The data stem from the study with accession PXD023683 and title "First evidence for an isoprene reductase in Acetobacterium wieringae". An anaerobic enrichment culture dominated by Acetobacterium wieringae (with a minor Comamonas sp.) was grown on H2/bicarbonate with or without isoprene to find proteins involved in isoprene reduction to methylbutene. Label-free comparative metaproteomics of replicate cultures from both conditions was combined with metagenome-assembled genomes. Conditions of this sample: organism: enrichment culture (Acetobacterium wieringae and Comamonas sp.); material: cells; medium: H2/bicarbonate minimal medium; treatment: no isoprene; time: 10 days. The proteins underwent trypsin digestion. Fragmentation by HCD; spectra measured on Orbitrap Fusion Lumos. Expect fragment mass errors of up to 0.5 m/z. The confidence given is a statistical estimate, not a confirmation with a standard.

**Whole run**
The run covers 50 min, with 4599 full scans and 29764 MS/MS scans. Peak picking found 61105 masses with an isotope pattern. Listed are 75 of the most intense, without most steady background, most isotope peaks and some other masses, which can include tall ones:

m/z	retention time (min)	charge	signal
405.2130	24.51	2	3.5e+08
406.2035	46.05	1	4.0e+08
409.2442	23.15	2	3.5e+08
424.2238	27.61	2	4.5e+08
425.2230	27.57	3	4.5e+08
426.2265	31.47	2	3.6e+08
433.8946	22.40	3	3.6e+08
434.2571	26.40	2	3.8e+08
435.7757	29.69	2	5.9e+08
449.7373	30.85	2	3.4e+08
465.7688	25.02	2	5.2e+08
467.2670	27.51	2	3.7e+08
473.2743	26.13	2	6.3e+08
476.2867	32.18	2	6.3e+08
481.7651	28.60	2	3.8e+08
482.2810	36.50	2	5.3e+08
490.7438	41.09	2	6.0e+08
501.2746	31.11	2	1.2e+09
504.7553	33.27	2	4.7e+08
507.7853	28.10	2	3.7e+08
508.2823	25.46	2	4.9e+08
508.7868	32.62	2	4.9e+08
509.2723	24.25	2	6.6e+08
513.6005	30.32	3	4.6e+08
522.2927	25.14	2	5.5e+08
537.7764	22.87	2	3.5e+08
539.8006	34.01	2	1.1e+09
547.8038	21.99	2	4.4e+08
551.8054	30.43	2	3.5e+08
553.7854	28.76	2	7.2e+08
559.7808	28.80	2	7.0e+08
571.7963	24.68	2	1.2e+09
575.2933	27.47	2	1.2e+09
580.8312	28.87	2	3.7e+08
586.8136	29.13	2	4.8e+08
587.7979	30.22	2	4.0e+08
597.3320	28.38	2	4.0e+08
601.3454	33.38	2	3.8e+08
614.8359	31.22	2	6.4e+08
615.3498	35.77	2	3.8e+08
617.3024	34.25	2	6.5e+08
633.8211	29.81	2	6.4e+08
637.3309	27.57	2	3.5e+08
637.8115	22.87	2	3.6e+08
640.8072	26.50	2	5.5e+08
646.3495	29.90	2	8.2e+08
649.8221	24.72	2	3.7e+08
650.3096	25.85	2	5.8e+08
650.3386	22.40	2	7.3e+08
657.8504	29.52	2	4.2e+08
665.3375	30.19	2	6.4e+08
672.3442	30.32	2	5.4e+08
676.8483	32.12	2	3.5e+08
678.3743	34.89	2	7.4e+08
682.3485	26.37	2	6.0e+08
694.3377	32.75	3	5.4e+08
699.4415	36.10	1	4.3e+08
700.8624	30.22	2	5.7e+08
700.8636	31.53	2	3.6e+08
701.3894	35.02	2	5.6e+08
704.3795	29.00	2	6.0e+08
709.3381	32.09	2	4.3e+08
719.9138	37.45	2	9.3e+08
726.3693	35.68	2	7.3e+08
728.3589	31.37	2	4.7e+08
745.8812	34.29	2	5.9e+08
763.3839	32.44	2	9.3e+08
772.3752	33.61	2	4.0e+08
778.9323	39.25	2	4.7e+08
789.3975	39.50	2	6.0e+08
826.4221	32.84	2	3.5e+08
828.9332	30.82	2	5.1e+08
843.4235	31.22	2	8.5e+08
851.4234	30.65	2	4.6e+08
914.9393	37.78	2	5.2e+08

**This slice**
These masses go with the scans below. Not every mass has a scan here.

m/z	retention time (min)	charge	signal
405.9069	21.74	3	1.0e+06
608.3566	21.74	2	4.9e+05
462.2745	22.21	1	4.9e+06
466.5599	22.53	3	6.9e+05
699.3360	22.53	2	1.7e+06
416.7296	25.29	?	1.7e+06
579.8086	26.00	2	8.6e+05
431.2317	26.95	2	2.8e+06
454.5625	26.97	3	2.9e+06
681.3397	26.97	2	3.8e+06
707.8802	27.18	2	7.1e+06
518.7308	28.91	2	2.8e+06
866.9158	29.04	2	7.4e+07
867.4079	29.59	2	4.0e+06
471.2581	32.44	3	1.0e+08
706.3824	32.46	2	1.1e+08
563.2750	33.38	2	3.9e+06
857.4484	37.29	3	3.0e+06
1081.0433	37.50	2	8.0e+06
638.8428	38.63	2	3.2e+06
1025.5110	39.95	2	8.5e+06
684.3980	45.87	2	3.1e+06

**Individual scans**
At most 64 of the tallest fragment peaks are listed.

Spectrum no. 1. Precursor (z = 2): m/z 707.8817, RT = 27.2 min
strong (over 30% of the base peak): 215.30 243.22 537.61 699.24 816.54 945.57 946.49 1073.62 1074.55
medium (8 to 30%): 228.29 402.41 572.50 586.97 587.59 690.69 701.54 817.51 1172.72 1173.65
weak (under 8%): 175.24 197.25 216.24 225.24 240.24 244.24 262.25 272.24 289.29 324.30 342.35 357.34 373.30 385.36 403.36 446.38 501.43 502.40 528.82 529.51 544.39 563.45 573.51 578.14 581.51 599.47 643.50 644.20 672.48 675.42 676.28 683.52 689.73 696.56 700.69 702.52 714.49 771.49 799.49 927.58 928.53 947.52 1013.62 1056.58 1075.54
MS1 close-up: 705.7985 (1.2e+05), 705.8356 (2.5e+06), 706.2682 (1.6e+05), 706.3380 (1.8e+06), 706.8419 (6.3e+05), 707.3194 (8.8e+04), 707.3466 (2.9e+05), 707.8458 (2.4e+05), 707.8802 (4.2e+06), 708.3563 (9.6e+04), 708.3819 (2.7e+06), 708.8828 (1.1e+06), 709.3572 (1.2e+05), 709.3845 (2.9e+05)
Proposed sequence: EIVKEDEAVLNR
ID confidence: 0.99
Runners-up: none close
Fragment matches: 175.24 (y(1)); 215.30 (a(2)); 225.24 (b(2)-H2O); 243.22 (b(2)); 272.24 (y(2)-NH3); 289.29 (y(2)); 324.30 (b(3)-H2O); 342.35 (b(3)); 385.36 (y(3)-NH3); 402.41 (y(3)); 403.36 (y(3) 13C); 501.43 (y(4)); 502.40 (y(4) 13C); 537.61 (y(9)++); 572.50 (y(5)); 573.51 (y(5) 13C); 581.51 (b(5)-H2O); 586.97 (y(10)++); 599.47 (b(5)); 643.50 (y(11)++); 683.52 (y(6)-H2O); 696.56 (b(6)-H2O); 699.24 (parent-H2O++); 701.54 (y(6)); 702.52 (y(6) 13C); 714.49 (b(6)); 799.49 (y(7)-NH3); 816.54 (y(7)); 817.51 (y(7) 13C); 927.58 (y(8)-H2O); 945.57 (y(8)); 946.49 (y(8) 13C); 1013.62 (b(9)); 1056.58 (y(9)-NH3); 1073.62 (y(9)); 1074.55 (y(9) 13C); 1172.72 (y(10)); 1173.65 (y(10) 13C)

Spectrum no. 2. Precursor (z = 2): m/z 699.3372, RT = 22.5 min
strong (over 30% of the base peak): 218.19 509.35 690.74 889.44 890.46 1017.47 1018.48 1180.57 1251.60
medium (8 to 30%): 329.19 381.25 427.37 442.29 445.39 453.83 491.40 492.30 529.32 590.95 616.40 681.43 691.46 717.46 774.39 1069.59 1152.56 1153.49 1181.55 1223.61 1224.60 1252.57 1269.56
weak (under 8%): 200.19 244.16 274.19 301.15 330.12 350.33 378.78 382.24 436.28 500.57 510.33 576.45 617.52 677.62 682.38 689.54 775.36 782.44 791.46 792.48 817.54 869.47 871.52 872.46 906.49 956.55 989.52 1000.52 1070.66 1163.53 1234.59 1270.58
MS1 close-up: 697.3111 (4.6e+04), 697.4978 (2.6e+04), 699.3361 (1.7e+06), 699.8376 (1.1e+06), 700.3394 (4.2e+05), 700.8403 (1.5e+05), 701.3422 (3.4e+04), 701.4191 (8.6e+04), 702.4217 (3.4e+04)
Proposed sequence: RGDISSTGDQYAK
ID confidence: 0.99
Runners-up: none close
Fragment matches: 200.19 (y(2)-H2O); 218.19 (y(2)); 301.15 (a(3)); 329.19 (b(3)); 381.25 (y(3)); 382.24 (y(3) 13C); 442.29 (b(4)); 445.39 (b(9)++); 492.30 (y(4)-NH3); 509.35 (y(4)); 510.33 (y(4) 13C); 529.32 (b(5)); 590.95 (b(11)++); 616.40 (b(6)); 617.52 (b(6) 13C); 681.43 (y(6)); 682.38 (y(6) 13C); 690.74 (parent-H2O++); 717.46 (b(7)); 774.39 (b(8)); 775.36 (b(8) 13C); 782.44 (y(7)); 869.47 (y(8)); 871.52 (b(9)-H2O); 872.46 (b(9)-NH3); 889.44 (b(9)); 890.46 (b(9) 13C); 956.55 (y(9)); 989.52 (a(10)); 1000.52 (b(10)-NH3); 1017.47 (b(10)); 1018.48 (b(10) 13C); 1069.59 (y(10)); 1070.66 (y(10) 13C); 1152.56 (a(11)); 1163.53 (b(11)-NH3); 1180.57 (b(11)); 1181.55 (b(11) 13C); 1223.61 (y(12)-H2O or a(12)); 1234.59 (b(12)-NH3); 1251.60 (b(12)); 1252.57 (b(12) 13C)

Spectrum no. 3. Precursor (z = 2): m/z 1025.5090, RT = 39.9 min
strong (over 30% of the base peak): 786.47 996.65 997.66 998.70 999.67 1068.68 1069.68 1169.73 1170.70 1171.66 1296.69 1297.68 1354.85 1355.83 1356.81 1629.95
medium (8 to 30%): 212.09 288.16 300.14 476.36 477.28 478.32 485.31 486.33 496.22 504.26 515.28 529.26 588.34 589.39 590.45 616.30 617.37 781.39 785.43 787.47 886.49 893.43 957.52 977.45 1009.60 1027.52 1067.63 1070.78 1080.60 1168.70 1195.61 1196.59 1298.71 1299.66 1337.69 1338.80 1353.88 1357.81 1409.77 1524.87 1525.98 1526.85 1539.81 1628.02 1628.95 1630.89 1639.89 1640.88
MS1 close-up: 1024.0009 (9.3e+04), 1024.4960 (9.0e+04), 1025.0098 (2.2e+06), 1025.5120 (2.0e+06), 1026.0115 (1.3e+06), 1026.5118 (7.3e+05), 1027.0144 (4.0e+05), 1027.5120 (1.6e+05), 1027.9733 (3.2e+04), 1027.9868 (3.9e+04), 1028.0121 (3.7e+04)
Proposed sequence: unknown

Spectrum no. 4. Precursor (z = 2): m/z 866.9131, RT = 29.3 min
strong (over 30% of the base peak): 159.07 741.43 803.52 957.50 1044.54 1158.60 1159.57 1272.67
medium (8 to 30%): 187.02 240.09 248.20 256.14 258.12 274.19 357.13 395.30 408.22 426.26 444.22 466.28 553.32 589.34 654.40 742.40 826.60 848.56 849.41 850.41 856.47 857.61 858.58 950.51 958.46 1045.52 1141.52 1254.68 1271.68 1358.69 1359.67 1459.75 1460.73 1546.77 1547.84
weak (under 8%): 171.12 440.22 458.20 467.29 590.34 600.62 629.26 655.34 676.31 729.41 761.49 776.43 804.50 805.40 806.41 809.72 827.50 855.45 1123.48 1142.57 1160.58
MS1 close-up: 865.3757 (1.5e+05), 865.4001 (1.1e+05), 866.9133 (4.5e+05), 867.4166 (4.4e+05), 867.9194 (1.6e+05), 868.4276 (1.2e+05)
Proposed sequence: SVSTSLNSTDSTSAFTK
ID confidence: 0.99
Runners-up: none close
Fragment matches: 159.07 (a(2)); 187.02 (b(2)); 248.20 (y(2)); 256.14 (b(3)-H2O); 274.19 (b(3)); 357.13 (b(4)-H2O); 395.30 (y(3)); 444.22 (b(5)-H2O); 466.28 (y(4)); 553.32 (y(5)); 654.40 (y(6)); 741.43 (y(7)); 742.40 (y(7) 13C); 776.43 (b(8)); 856.47 (y(8)); 957.50 (y(9)); 958.46 (y(9) 13C); 1044.54 (y(10)); 1045.52 (y(10) 13C); 1141.52 (y(11)-NH3); 1142.57 (y(11)-NH3 13C); 1158.60 (y(11)); 1254.68 (y(12)-NH3); 1271.68 (y(12)); 1358.69 (y(13)); 1459.75 (y(14)); 1460.73 (y(14) 13C); 1546.77 (y(15))

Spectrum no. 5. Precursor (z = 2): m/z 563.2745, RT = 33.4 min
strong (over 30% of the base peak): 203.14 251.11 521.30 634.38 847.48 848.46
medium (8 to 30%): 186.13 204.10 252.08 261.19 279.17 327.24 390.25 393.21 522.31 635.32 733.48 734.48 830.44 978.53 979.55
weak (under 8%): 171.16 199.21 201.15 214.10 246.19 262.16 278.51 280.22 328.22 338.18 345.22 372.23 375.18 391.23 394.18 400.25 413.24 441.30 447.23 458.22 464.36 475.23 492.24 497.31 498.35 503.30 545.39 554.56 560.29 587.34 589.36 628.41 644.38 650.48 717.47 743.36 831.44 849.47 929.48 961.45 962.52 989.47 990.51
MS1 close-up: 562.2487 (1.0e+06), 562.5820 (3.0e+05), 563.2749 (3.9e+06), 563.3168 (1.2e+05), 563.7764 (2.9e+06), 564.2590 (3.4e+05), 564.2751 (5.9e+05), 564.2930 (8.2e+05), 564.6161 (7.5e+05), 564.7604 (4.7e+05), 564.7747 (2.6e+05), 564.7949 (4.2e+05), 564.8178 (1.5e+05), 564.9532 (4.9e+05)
Proposed sequence: FMNVIMEGGK
ID confidence: 0.99
Runners-up: none close
Fragment matches: 186.13 (y(2)-H2O); 251.11 (a(2)); 261.19 (y(3) or b(2)-H2O); 279.17 (b(2)); 372.23 (y(4)-H2O); 375.18 (b(3)-H2O); 390.25 (y(4)); 391.23 (y(4) 13C); 393.21 (b(3)); 394.18 (b(3) 13C); 464.36 (a(4)); 475.23 (b(4)-NH3); 492.24 (b(4)); 503.30 (y(5)-H2O); 521.30 (y(5)); 522.31 (y(5) 13C); 587.34 (b(5)-H2O); 634.38 (y(6)); 635.32 (y(6) 13C); 733.48 (y(7)); 734.48 (y(7) 13C); 830.44 (y(8)-NH3); 831.44 (y(8)-NH3 13C); 847.48 (y(8)); 848.46 (y(8) 13C); 978.53 (y(9))

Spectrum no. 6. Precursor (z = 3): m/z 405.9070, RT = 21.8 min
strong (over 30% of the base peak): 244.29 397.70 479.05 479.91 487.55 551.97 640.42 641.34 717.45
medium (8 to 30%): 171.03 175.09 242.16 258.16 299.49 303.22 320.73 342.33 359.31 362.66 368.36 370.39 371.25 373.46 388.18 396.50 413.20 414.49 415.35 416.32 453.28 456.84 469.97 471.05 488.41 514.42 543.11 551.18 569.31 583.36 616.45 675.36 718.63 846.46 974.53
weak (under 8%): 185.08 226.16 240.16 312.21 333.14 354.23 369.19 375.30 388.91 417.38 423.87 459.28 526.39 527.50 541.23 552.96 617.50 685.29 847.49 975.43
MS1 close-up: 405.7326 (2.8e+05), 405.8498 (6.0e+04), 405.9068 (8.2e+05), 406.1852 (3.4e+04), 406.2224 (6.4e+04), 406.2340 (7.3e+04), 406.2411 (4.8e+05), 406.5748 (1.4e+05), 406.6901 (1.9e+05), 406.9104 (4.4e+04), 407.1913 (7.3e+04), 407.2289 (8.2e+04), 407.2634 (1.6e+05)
Proposed sequence: LKQETEALKR
ID confidence: 0.99
Runners-up: none close
Fragment matches: 175.09 (y(1)); 242.16 (b(2)); 244.29 (y(4)++); 303.22 (y(2)); 359.31 (y(6)++); 368.36 (y(9)+++); 370.39 (b(3)); 416.32 (y(3)); 417.38 (y(3) 13C); 423.87 (y(7)++); 487.55 (y(4) or y(8)++); 551.97 (y(9)++); 583.36 (b(5)-NH3); 616.45 (y(5)); 617.50 (y(5) 13C); 717.45 (y(6)); 718.63 (y(6) 13C); 846.46 (y(7)); 847.49 (y(7) 13C); 974.53 (y(8)); 975.43 (y(8) 13C)

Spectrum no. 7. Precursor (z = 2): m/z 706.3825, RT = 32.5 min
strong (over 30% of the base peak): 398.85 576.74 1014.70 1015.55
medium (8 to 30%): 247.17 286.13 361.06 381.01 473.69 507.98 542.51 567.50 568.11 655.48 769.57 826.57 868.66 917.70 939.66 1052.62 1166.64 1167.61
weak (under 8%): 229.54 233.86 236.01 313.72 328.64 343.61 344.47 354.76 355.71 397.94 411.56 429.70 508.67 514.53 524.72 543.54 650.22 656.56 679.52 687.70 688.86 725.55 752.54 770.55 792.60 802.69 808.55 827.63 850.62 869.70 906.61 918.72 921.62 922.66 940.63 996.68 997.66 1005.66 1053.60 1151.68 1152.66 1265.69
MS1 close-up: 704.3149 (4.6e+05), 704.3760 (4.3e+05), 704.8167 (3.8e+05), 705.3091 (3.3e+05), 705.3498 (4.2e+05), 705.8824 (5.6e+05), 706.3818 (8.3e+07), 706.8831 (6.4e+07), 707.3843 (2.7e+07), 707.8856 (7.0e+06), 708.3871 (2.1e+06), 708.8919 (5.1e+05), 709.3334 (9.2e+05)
Proposed sequence: LFHPDDTIINVK
ID confidence: 0.99
Runners-up: none close
Fragment matches: 344.47 (y(6)++); 507.98 (y(9)++); 567.50 (y(10)-H2O++); 576.74 (y(10)++); 687.70 (y(6)); 688.86 (y(6) 13C); 725.55 (b(6)); 802.69 (y(7)); 808.55 (b(7)-H2O); 826.57 (b(7)); 827.63 (b(7) 13C); 917.70 (y(8)); 918.72 (y(8) 13C); 921.62 (b(8)-H2O); 922.66 (b(8)-H2O 13C); 939.66 (b(8)); 940.63 (b(8) 13C); 996.68 (y(9)-H2O); 997.66 (y(9)-NH3); 1014.70 (y(9)); 1015.55 (y(9) 13C); 1052.62 (b(9)); 1053.60 (b(9) 13C); 1166.64 (b(10)); 1167.61 (b(10) 13C); 1265.69 (b(11))

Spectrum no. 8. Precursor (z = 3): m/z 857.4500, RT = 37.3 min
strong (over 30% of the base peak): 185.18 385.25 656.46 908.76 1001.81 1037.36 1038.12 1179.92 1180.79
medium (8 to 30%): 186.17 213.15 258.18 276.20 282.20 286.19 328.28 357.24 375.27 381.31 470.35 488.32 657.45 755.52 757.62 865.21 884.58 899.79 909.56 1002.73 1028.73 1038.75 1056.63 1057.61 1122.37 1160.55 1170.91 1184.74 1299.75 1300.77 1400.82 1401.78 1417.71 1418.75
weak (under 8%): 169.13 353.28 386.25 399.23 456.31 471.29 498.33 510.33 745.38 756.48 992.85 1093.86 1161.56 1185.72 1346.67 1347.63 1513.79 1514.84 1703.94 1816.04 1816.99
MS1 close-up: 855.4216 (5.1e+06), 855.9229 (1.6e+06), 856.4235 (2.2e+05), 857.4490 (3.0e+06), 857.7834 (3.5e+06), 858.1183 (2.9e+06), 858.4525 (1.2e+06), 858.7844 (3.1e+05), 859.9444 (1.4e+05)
Proposed sequence: VIDGIAWSNTLTDKGDEVPALVEK
ID confidence: 0.99
Runners-up: none close
Fragment matches: 185.18 (a(2)); 213.15 (b(2)); 258.18 (y(2)-H2O); 276.20 (y(2)); 328.28 (b(3)); 357.24 (y(3)-H2O or a(4)); 375.27 (y(3)); 385.25 (b(4)); 386.25 (b(4) 13C); 470.35 (y(4)-H2O or a(5)); 488.32 (y(4)); 498.33 (b(5)); 656.46 (y(6)); 657.45 (y(6) 13C); 755.52 (y(7)); 757.62 (y(14)++); 865.21 (y(16)++); 884.58 (y(8)); 908.76 (y(17)++ or b(17)++); 1001.81 (y(18)++); 1037.36 (y(19)++); 1056.63 (y(10)); 1093.86 (y(20)++); 1122.37 (y(21)++); 1179.92 (y(22)++); 1184.74 (y(11)); 1185.72 (y(11) 13C); 1299.75 (y(12)); 1300.77 (y(12) 13C); 1400.82 (y(13)); 1401.78 (y(13) 13C); 1513.79 (y(14)); 1514.84 (b(14)); 1816.04 (y(17)); 1816.99 (y(17) 13C)

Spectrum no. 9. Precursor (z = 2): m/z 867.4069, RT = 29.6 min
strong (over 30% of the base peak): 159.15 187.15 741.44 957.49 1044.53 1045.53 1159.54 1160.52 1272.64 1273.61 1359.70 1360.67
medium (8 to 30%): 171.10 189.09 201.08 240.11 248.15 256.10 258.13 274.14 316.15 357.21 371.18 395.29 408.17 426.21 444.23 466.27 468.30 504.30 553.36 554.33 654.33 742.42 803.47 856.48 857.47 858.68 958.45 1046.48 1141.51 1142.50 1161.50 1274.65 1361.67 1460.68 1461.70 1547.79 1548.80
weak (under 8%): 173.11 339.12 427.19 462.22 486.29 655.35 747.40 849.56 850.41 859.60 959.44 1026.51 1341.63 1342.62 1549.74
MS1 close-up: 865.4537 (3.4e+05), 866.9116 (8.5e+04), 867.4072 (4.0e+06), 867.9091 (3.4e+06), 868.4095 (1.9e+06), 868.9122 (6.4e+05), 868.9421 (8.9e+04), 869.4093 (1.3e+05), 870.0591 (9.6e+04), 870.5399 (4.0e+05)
Compared with scan 4, this peptide measures about 0.99 Da heavier. The peaks in common include scan 4's y(3), y(4), y(5), y(6), y(7), y(8), y(9) and y(10).
Proposed sequence: SVSTSLN[Deamidated]STDSTSAFTK
ID confidence: 0.98
Runners-up: none close
Fragment matches: 159.15 (a(2)); 187.15 (b(2)); 248.15 (y(2)); 256.10 (b(3)-H2O); 274.14 (b(3)); 357.21 (b(4)-H2O); 395.29 (y(3)); 444.23 (b(5)-H2O); 462.22 (b(5)); 466.27 (y(4)); 553.36 (y(5)); 554.33 (y(5) 13C); 654.33 (y(6)); 655.35 (y(6) 13C); 741.44 (y(7)); 742.42 (y(7) 13C); 856.48 (y(8)); 857.47 (y(8) 13C); 957.49 (y(9)); 958.45 (y(9) 13C); 1026.51 (y(10)-H2O); 1044.53 (y(10)); 1045.53 (y(10) 13C); 1141.51 (y(11)-H2O); 1159.54 (y(11)); 1160.52 (y(11) 13C); 1272.64 (y(12)); 1273.61 (y(12) 13C); 1341.63 (y(13)-H2O); 1359.70 (y(13)); 1360.67 (y(13) 13C); 1460.68 (y(14)); 1547.79 (y(15)); 1548.80 (y(15) 13C)

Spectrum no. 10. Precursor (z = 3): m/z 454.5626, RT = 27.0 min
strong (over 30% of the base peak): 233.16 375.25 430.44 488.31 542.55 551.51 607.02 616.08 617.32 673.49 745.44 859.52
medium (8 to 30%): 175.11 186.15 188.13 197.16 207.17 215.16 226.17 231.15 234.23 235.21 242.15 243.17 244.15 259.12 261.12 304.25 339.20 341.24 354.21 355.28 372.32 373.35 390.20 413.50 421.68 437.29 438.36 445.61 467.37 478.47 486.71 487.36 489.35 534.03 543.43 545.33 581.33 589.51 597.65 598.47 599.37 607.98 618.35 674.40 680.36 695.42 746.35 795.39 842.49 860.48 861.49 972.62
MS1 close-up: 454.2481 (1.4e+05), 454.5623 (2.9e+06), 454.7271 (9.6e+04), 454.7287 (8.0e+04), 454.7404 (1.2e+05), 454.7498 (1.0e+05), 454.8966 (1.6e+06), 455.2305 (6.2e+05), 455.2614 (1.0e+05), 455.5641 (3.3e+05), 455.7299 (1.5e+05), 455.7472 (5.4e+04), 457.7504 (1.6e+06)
Proposed sequence: MEEINKELAER
ID confidence: 0.99
Runners-up: none close
Fragment matches: 175.11 (y(1)); 188.13 (y(3)++); 233.16 (a(2)); 261.12 (b(2)); 304.25 (y(2)); 373.35 (y(6)++ or b(6)++); 375.25 (y(3)); 390.20 (b(3)); 430.44 (y(7)++); 486.71 (y(8)++); 488.31 (y(4)); 489.35 (y(4) 13C); 551.51 (y(9)++); 607.02 (y(10)-H2O++); 616.08 (y(10)++); 617.32 (y(5) or b(5)); 745.44 (y(6)); 746.35 (y(6) 13C); 842.49 (y(7)-NH3); 859.52 (y(7)); 860.48 (y(7) 13C); 972.62 (y(8))

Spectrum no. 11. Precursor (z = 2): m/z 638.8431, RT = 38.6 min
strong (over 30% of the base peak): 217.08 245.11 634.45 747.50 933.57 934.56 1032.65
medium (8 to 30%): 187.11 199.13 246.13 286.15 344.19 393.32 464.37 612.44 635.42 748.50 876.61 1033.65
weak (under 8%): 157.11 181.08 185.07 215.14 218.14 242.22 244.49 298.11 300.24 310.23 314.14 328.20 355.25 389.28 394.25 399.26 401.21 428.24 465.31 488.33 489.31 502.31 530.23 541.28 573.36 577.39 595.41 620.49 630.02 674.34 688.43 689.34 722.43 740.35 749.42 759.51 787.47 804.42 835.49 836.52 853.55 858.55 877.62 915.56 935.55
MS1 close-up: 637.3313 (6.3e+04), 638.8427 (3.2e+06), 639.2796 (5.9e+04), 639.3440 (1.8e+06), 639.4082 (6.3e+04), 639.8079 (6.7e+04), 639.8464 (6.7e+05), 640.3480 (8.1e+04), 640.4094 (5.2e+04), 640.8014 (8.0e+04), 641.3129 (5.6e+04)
Proposed sequence: DEVGELGLAFVK
ID confidence: 0.99
Runners-up: none close
Fragment matches: 217.08 (a(2)); 245.11 (b(2)); 344.19 (b(3)); 393.32 (y(3)); 394.25 (y(3) 13C); 401.21 (b(4)); 464.37 (y(4)); 465.31 (y(4) 13C); 502.31 (a(5)); 530.23 (b(5)); 577.39 (y(5)); 634.45 (y(6)); 635.42 (y(6) 13C); 747.50 (y(7)); 748.50 (y(7) 13C); 858.55 (y(8)-H2O); 876.61 (y(8)); 877.62 (y(8) 13C); 915.56 (y(9)-H2O); 933.57 (y(9)); 934.56 (y(9) 13C); 1032.65 (y(10)); 1033.65 (y(10) 13C)

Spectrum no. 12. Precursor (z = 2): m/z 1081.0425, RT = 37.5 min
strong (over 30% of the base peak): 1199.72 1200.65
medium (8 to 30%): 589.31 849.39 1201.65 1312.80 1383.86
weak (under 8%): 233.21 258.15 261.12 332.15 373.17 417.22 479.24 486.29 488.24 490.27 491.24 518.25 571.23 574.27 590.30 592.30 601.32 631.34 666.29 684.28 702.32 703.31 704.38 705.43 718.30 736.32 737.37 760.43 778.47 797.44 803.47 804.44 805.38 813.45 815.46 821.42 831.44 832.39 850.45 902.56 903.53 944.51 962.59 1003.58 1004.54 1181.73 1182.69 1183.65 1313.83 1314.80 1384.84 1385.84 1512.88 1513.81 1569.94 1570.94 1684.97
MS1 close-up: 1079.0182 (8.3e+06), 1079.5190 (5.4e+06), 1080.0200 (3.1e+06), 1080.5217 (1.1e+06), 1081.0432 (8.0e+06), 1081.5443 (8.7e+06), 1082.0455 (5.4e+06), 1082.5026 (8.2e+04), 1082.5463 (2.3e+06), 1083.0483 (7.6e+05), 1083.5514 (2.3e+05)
Proposed sequence: LFTDDGEAIPVTVVDVSNNR
ID confidence: 0.99
Runners-up: none close
Fragment matches: 233.21 (a(2)); 261.12 (b(2)); 490.27 (y(4)); 491.24 (y(4) 13C); 589.31 (y(5)); 590.30 (y(5) 13C); 592.30 (b(5)); 631.34 (b(6)-H2O); 704.38 (y(6)); 705.43 (y(6) 13C); 760.43 (b(7)-H2O); 778.47 (b(7)); 803.47 (y(7)); 804.44 (y(7) 13C); 831.44 (b(8)-H2O); 849.39 (b(8)); 850.45 (b(8) 13C); 902.56 (y(8)); 903.53 (y(8) 13C); 944.51 (b(9)-H2O); 962.59 (b(9)); 1003.58 (y(9)); 1004.54 (y(9) 13C); 1181.73 (y(11)-H2O); 1182.69 (y(11)-NH3); 1183.65 (y(11)-NH3 13C); 1199.72 (y(11)); 1200.65 (y(11) 13C); 1312.80 (y(12)); 1313.83 (y(12) 13C); 1383.86 (y(13)); 1384.84 (y(13) 13C); 1569.94 (y(15)); 1570.94 (y(15) 13C)

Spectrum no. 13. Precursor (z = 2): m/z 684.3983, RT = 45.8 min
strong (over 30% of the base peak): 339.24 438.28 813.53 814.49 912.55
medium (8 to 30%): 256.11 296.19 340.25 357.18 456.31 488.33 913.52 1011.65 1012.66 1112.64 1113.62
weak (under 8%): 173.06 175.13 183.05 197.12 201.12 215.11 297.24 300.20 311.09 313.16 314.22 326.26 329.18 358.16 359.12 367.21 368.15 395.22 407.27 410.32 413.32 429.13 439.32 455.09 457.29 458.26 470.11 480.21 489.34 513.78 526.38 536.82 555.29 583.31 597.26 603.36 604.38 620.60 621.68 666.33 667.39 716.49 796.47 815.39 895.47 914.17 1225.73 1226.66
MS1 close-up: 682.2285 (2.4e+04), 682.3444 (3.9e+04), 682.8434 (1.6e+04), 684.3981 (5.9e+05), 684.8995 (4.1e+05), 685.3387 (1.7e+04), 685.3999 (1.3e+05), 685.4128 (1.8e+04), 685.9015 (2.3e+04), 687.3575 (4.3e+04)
Proposed sequence: [Carbamyl]-VLTVVPLDEALR
ID confidence: 0.75
Runners-up: none close
Fragment matches: 175.13 (y(1)); 256.11 (b(2)); 339.24 (b(3)-H2O); 357.18 (b(3)); 358.16 (b(3) 13C); 407.27 (y(7)++); 438.28 (b(4)-H2O); 456.31 (b(4)); 488.33 (y(4)); 489.34 (y(4) 13C); 603.36 (y(5)); 716.49 (y(6)); 796.47 (y(7)-NH3); 813.53 (y(7)); 814.49 (y(7) 13C); 912.55 (y(8)); 913.52 (y(8) 13C); 1011.65 (y(9)); 1012.66 (y(9) 13C); 1112.64 (y(10)); 1113.62 (y(10) 13C); 1225.73 (y(11)); 1226.66 (y(11) 13C)

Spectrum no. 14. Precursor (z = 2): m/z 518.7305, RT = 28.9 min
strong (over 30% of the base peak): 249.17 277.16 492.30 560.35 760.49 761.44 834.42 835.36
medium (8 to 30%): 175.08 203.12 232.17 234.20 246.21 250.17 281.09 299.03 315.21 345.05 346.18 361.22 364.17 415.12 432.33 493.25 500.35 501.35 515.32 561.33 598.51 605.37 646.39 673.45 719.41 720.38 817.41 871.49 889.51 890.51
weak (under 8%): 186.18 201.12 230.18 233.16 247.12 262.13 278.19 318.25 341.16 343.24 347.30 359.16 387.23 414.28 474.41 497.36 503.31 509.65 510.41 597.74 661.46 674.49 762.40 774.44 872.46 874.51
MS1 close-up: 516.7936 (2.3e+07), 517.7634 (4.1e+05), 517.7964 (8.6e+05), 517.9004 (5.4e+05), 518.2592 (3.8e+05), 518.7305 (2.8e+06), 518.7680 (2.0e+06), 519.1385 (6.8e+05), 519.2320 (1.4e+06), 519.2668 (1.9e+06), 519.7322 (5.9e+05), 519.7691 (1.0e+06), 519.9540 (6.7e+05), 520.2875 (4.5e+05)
Proposed sequence: AMDNLMEGR
ID confidence: 0.99
Runners-up: none close
Fragment matches: 175.08 (y(1) or a(2)); 203.12 (b(2)); 232.17 (y(2)); 318.25 (b(3)); 343.24 (y(3)-H2O); 361.22 (y(3)); 414.28 (b(4)-H2O); 415.12 (b(4)-NH3); 432.33 (b(4)); 492.30 (y(4)); 493.25 (y(4) 13C); 605.37 (y(5)); 719.41 (y(6)); 720.38 (y(6) 13C); 817.41 (y(7)-NH3); 834.42 (y(7)); 835.36 (y(7) 13C)

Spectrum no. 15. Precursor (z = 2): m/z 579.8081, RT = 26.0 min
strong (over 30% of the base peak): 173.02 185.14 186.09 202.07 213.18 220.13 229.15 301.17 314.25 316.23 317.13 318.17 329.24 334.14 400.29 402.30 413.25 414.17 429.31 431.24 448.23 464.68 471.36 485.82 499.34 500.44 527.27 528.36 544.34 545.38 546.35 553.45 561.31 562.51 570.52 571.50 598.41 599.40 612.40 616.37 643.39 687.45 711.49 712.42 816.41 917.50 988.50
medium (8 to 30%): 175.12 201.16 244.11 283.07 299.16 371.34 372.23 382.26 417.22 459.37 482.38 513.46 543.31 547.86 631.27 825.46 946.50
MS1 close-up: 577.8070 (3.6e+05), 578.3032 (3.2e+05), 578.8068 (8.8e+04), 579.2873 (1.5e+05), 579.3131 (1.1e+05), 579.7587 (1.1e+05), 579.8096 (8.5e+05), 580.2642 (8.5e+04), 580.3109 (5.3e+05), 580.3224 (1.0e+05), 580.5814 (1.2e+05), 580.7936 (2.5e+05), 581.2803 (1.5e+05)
Proposed sequence: GKDVVVINNSN
ID confidence: 0.99
Runners-up: none close
Fragment matches: 220.13 (y(2)); 283.07 (b(3)-H2O); 301.17 (b(3)); 334.14 (y(3)); 382.26 (b(4)-H2O); 400.29 (b(4)); 448.23 (y(4)); 482.38 (b(5)-NH3); 499.34 (b(5)); 543.31 (y(5)-H2O); 561.31 (y(5)); 598.41 (b(6)); 599.40 (b(6) 13C); 711.49 (b(7)); 712.42 (b(7) 13C); 825.46 (b(8))

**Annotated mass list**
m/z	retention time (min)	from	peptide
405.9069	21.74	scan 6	LKQETEALKR
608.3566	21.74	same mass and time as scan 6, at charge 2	LKQETEALKR
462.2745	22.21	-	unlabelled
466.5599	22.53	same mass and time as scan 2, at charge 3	RGDISSTGDQYAK
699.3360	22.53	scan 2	RGDISSTGDQYAK
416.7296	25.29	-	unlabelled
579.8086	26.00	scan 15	GKDVVVINNSN
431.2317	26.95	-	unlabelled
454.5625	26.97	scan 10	MEEINKELAER
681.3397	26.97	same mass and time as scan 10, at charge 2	MEEINKELAER
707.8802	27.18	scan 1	EIVKEDEAVLNR
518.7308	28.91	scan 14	AMDNLMEGR
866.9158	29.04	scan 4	SVSTSLNSTDSTSAFTK
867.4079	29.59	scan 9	SVSTSLN[Deamidated]STDSTSAFTK
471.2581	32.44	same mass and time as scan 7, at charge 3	LFHPDDTIINVK
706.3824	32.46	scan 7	LFHPDDTIINVK
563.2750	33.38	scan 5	FMNVIMEGGK
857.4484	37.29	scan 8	VIDGIAWSNTLTDKGDEVPALVEK
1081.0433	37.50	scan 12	LFTDDGEAIPVTVVDVSNNR
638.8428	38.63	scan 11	DEVGELGLAFVK
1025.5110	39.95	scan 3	unlabelled
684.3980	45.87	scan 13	[Carbamyl]-VLTVVPLDEALR (uncertain)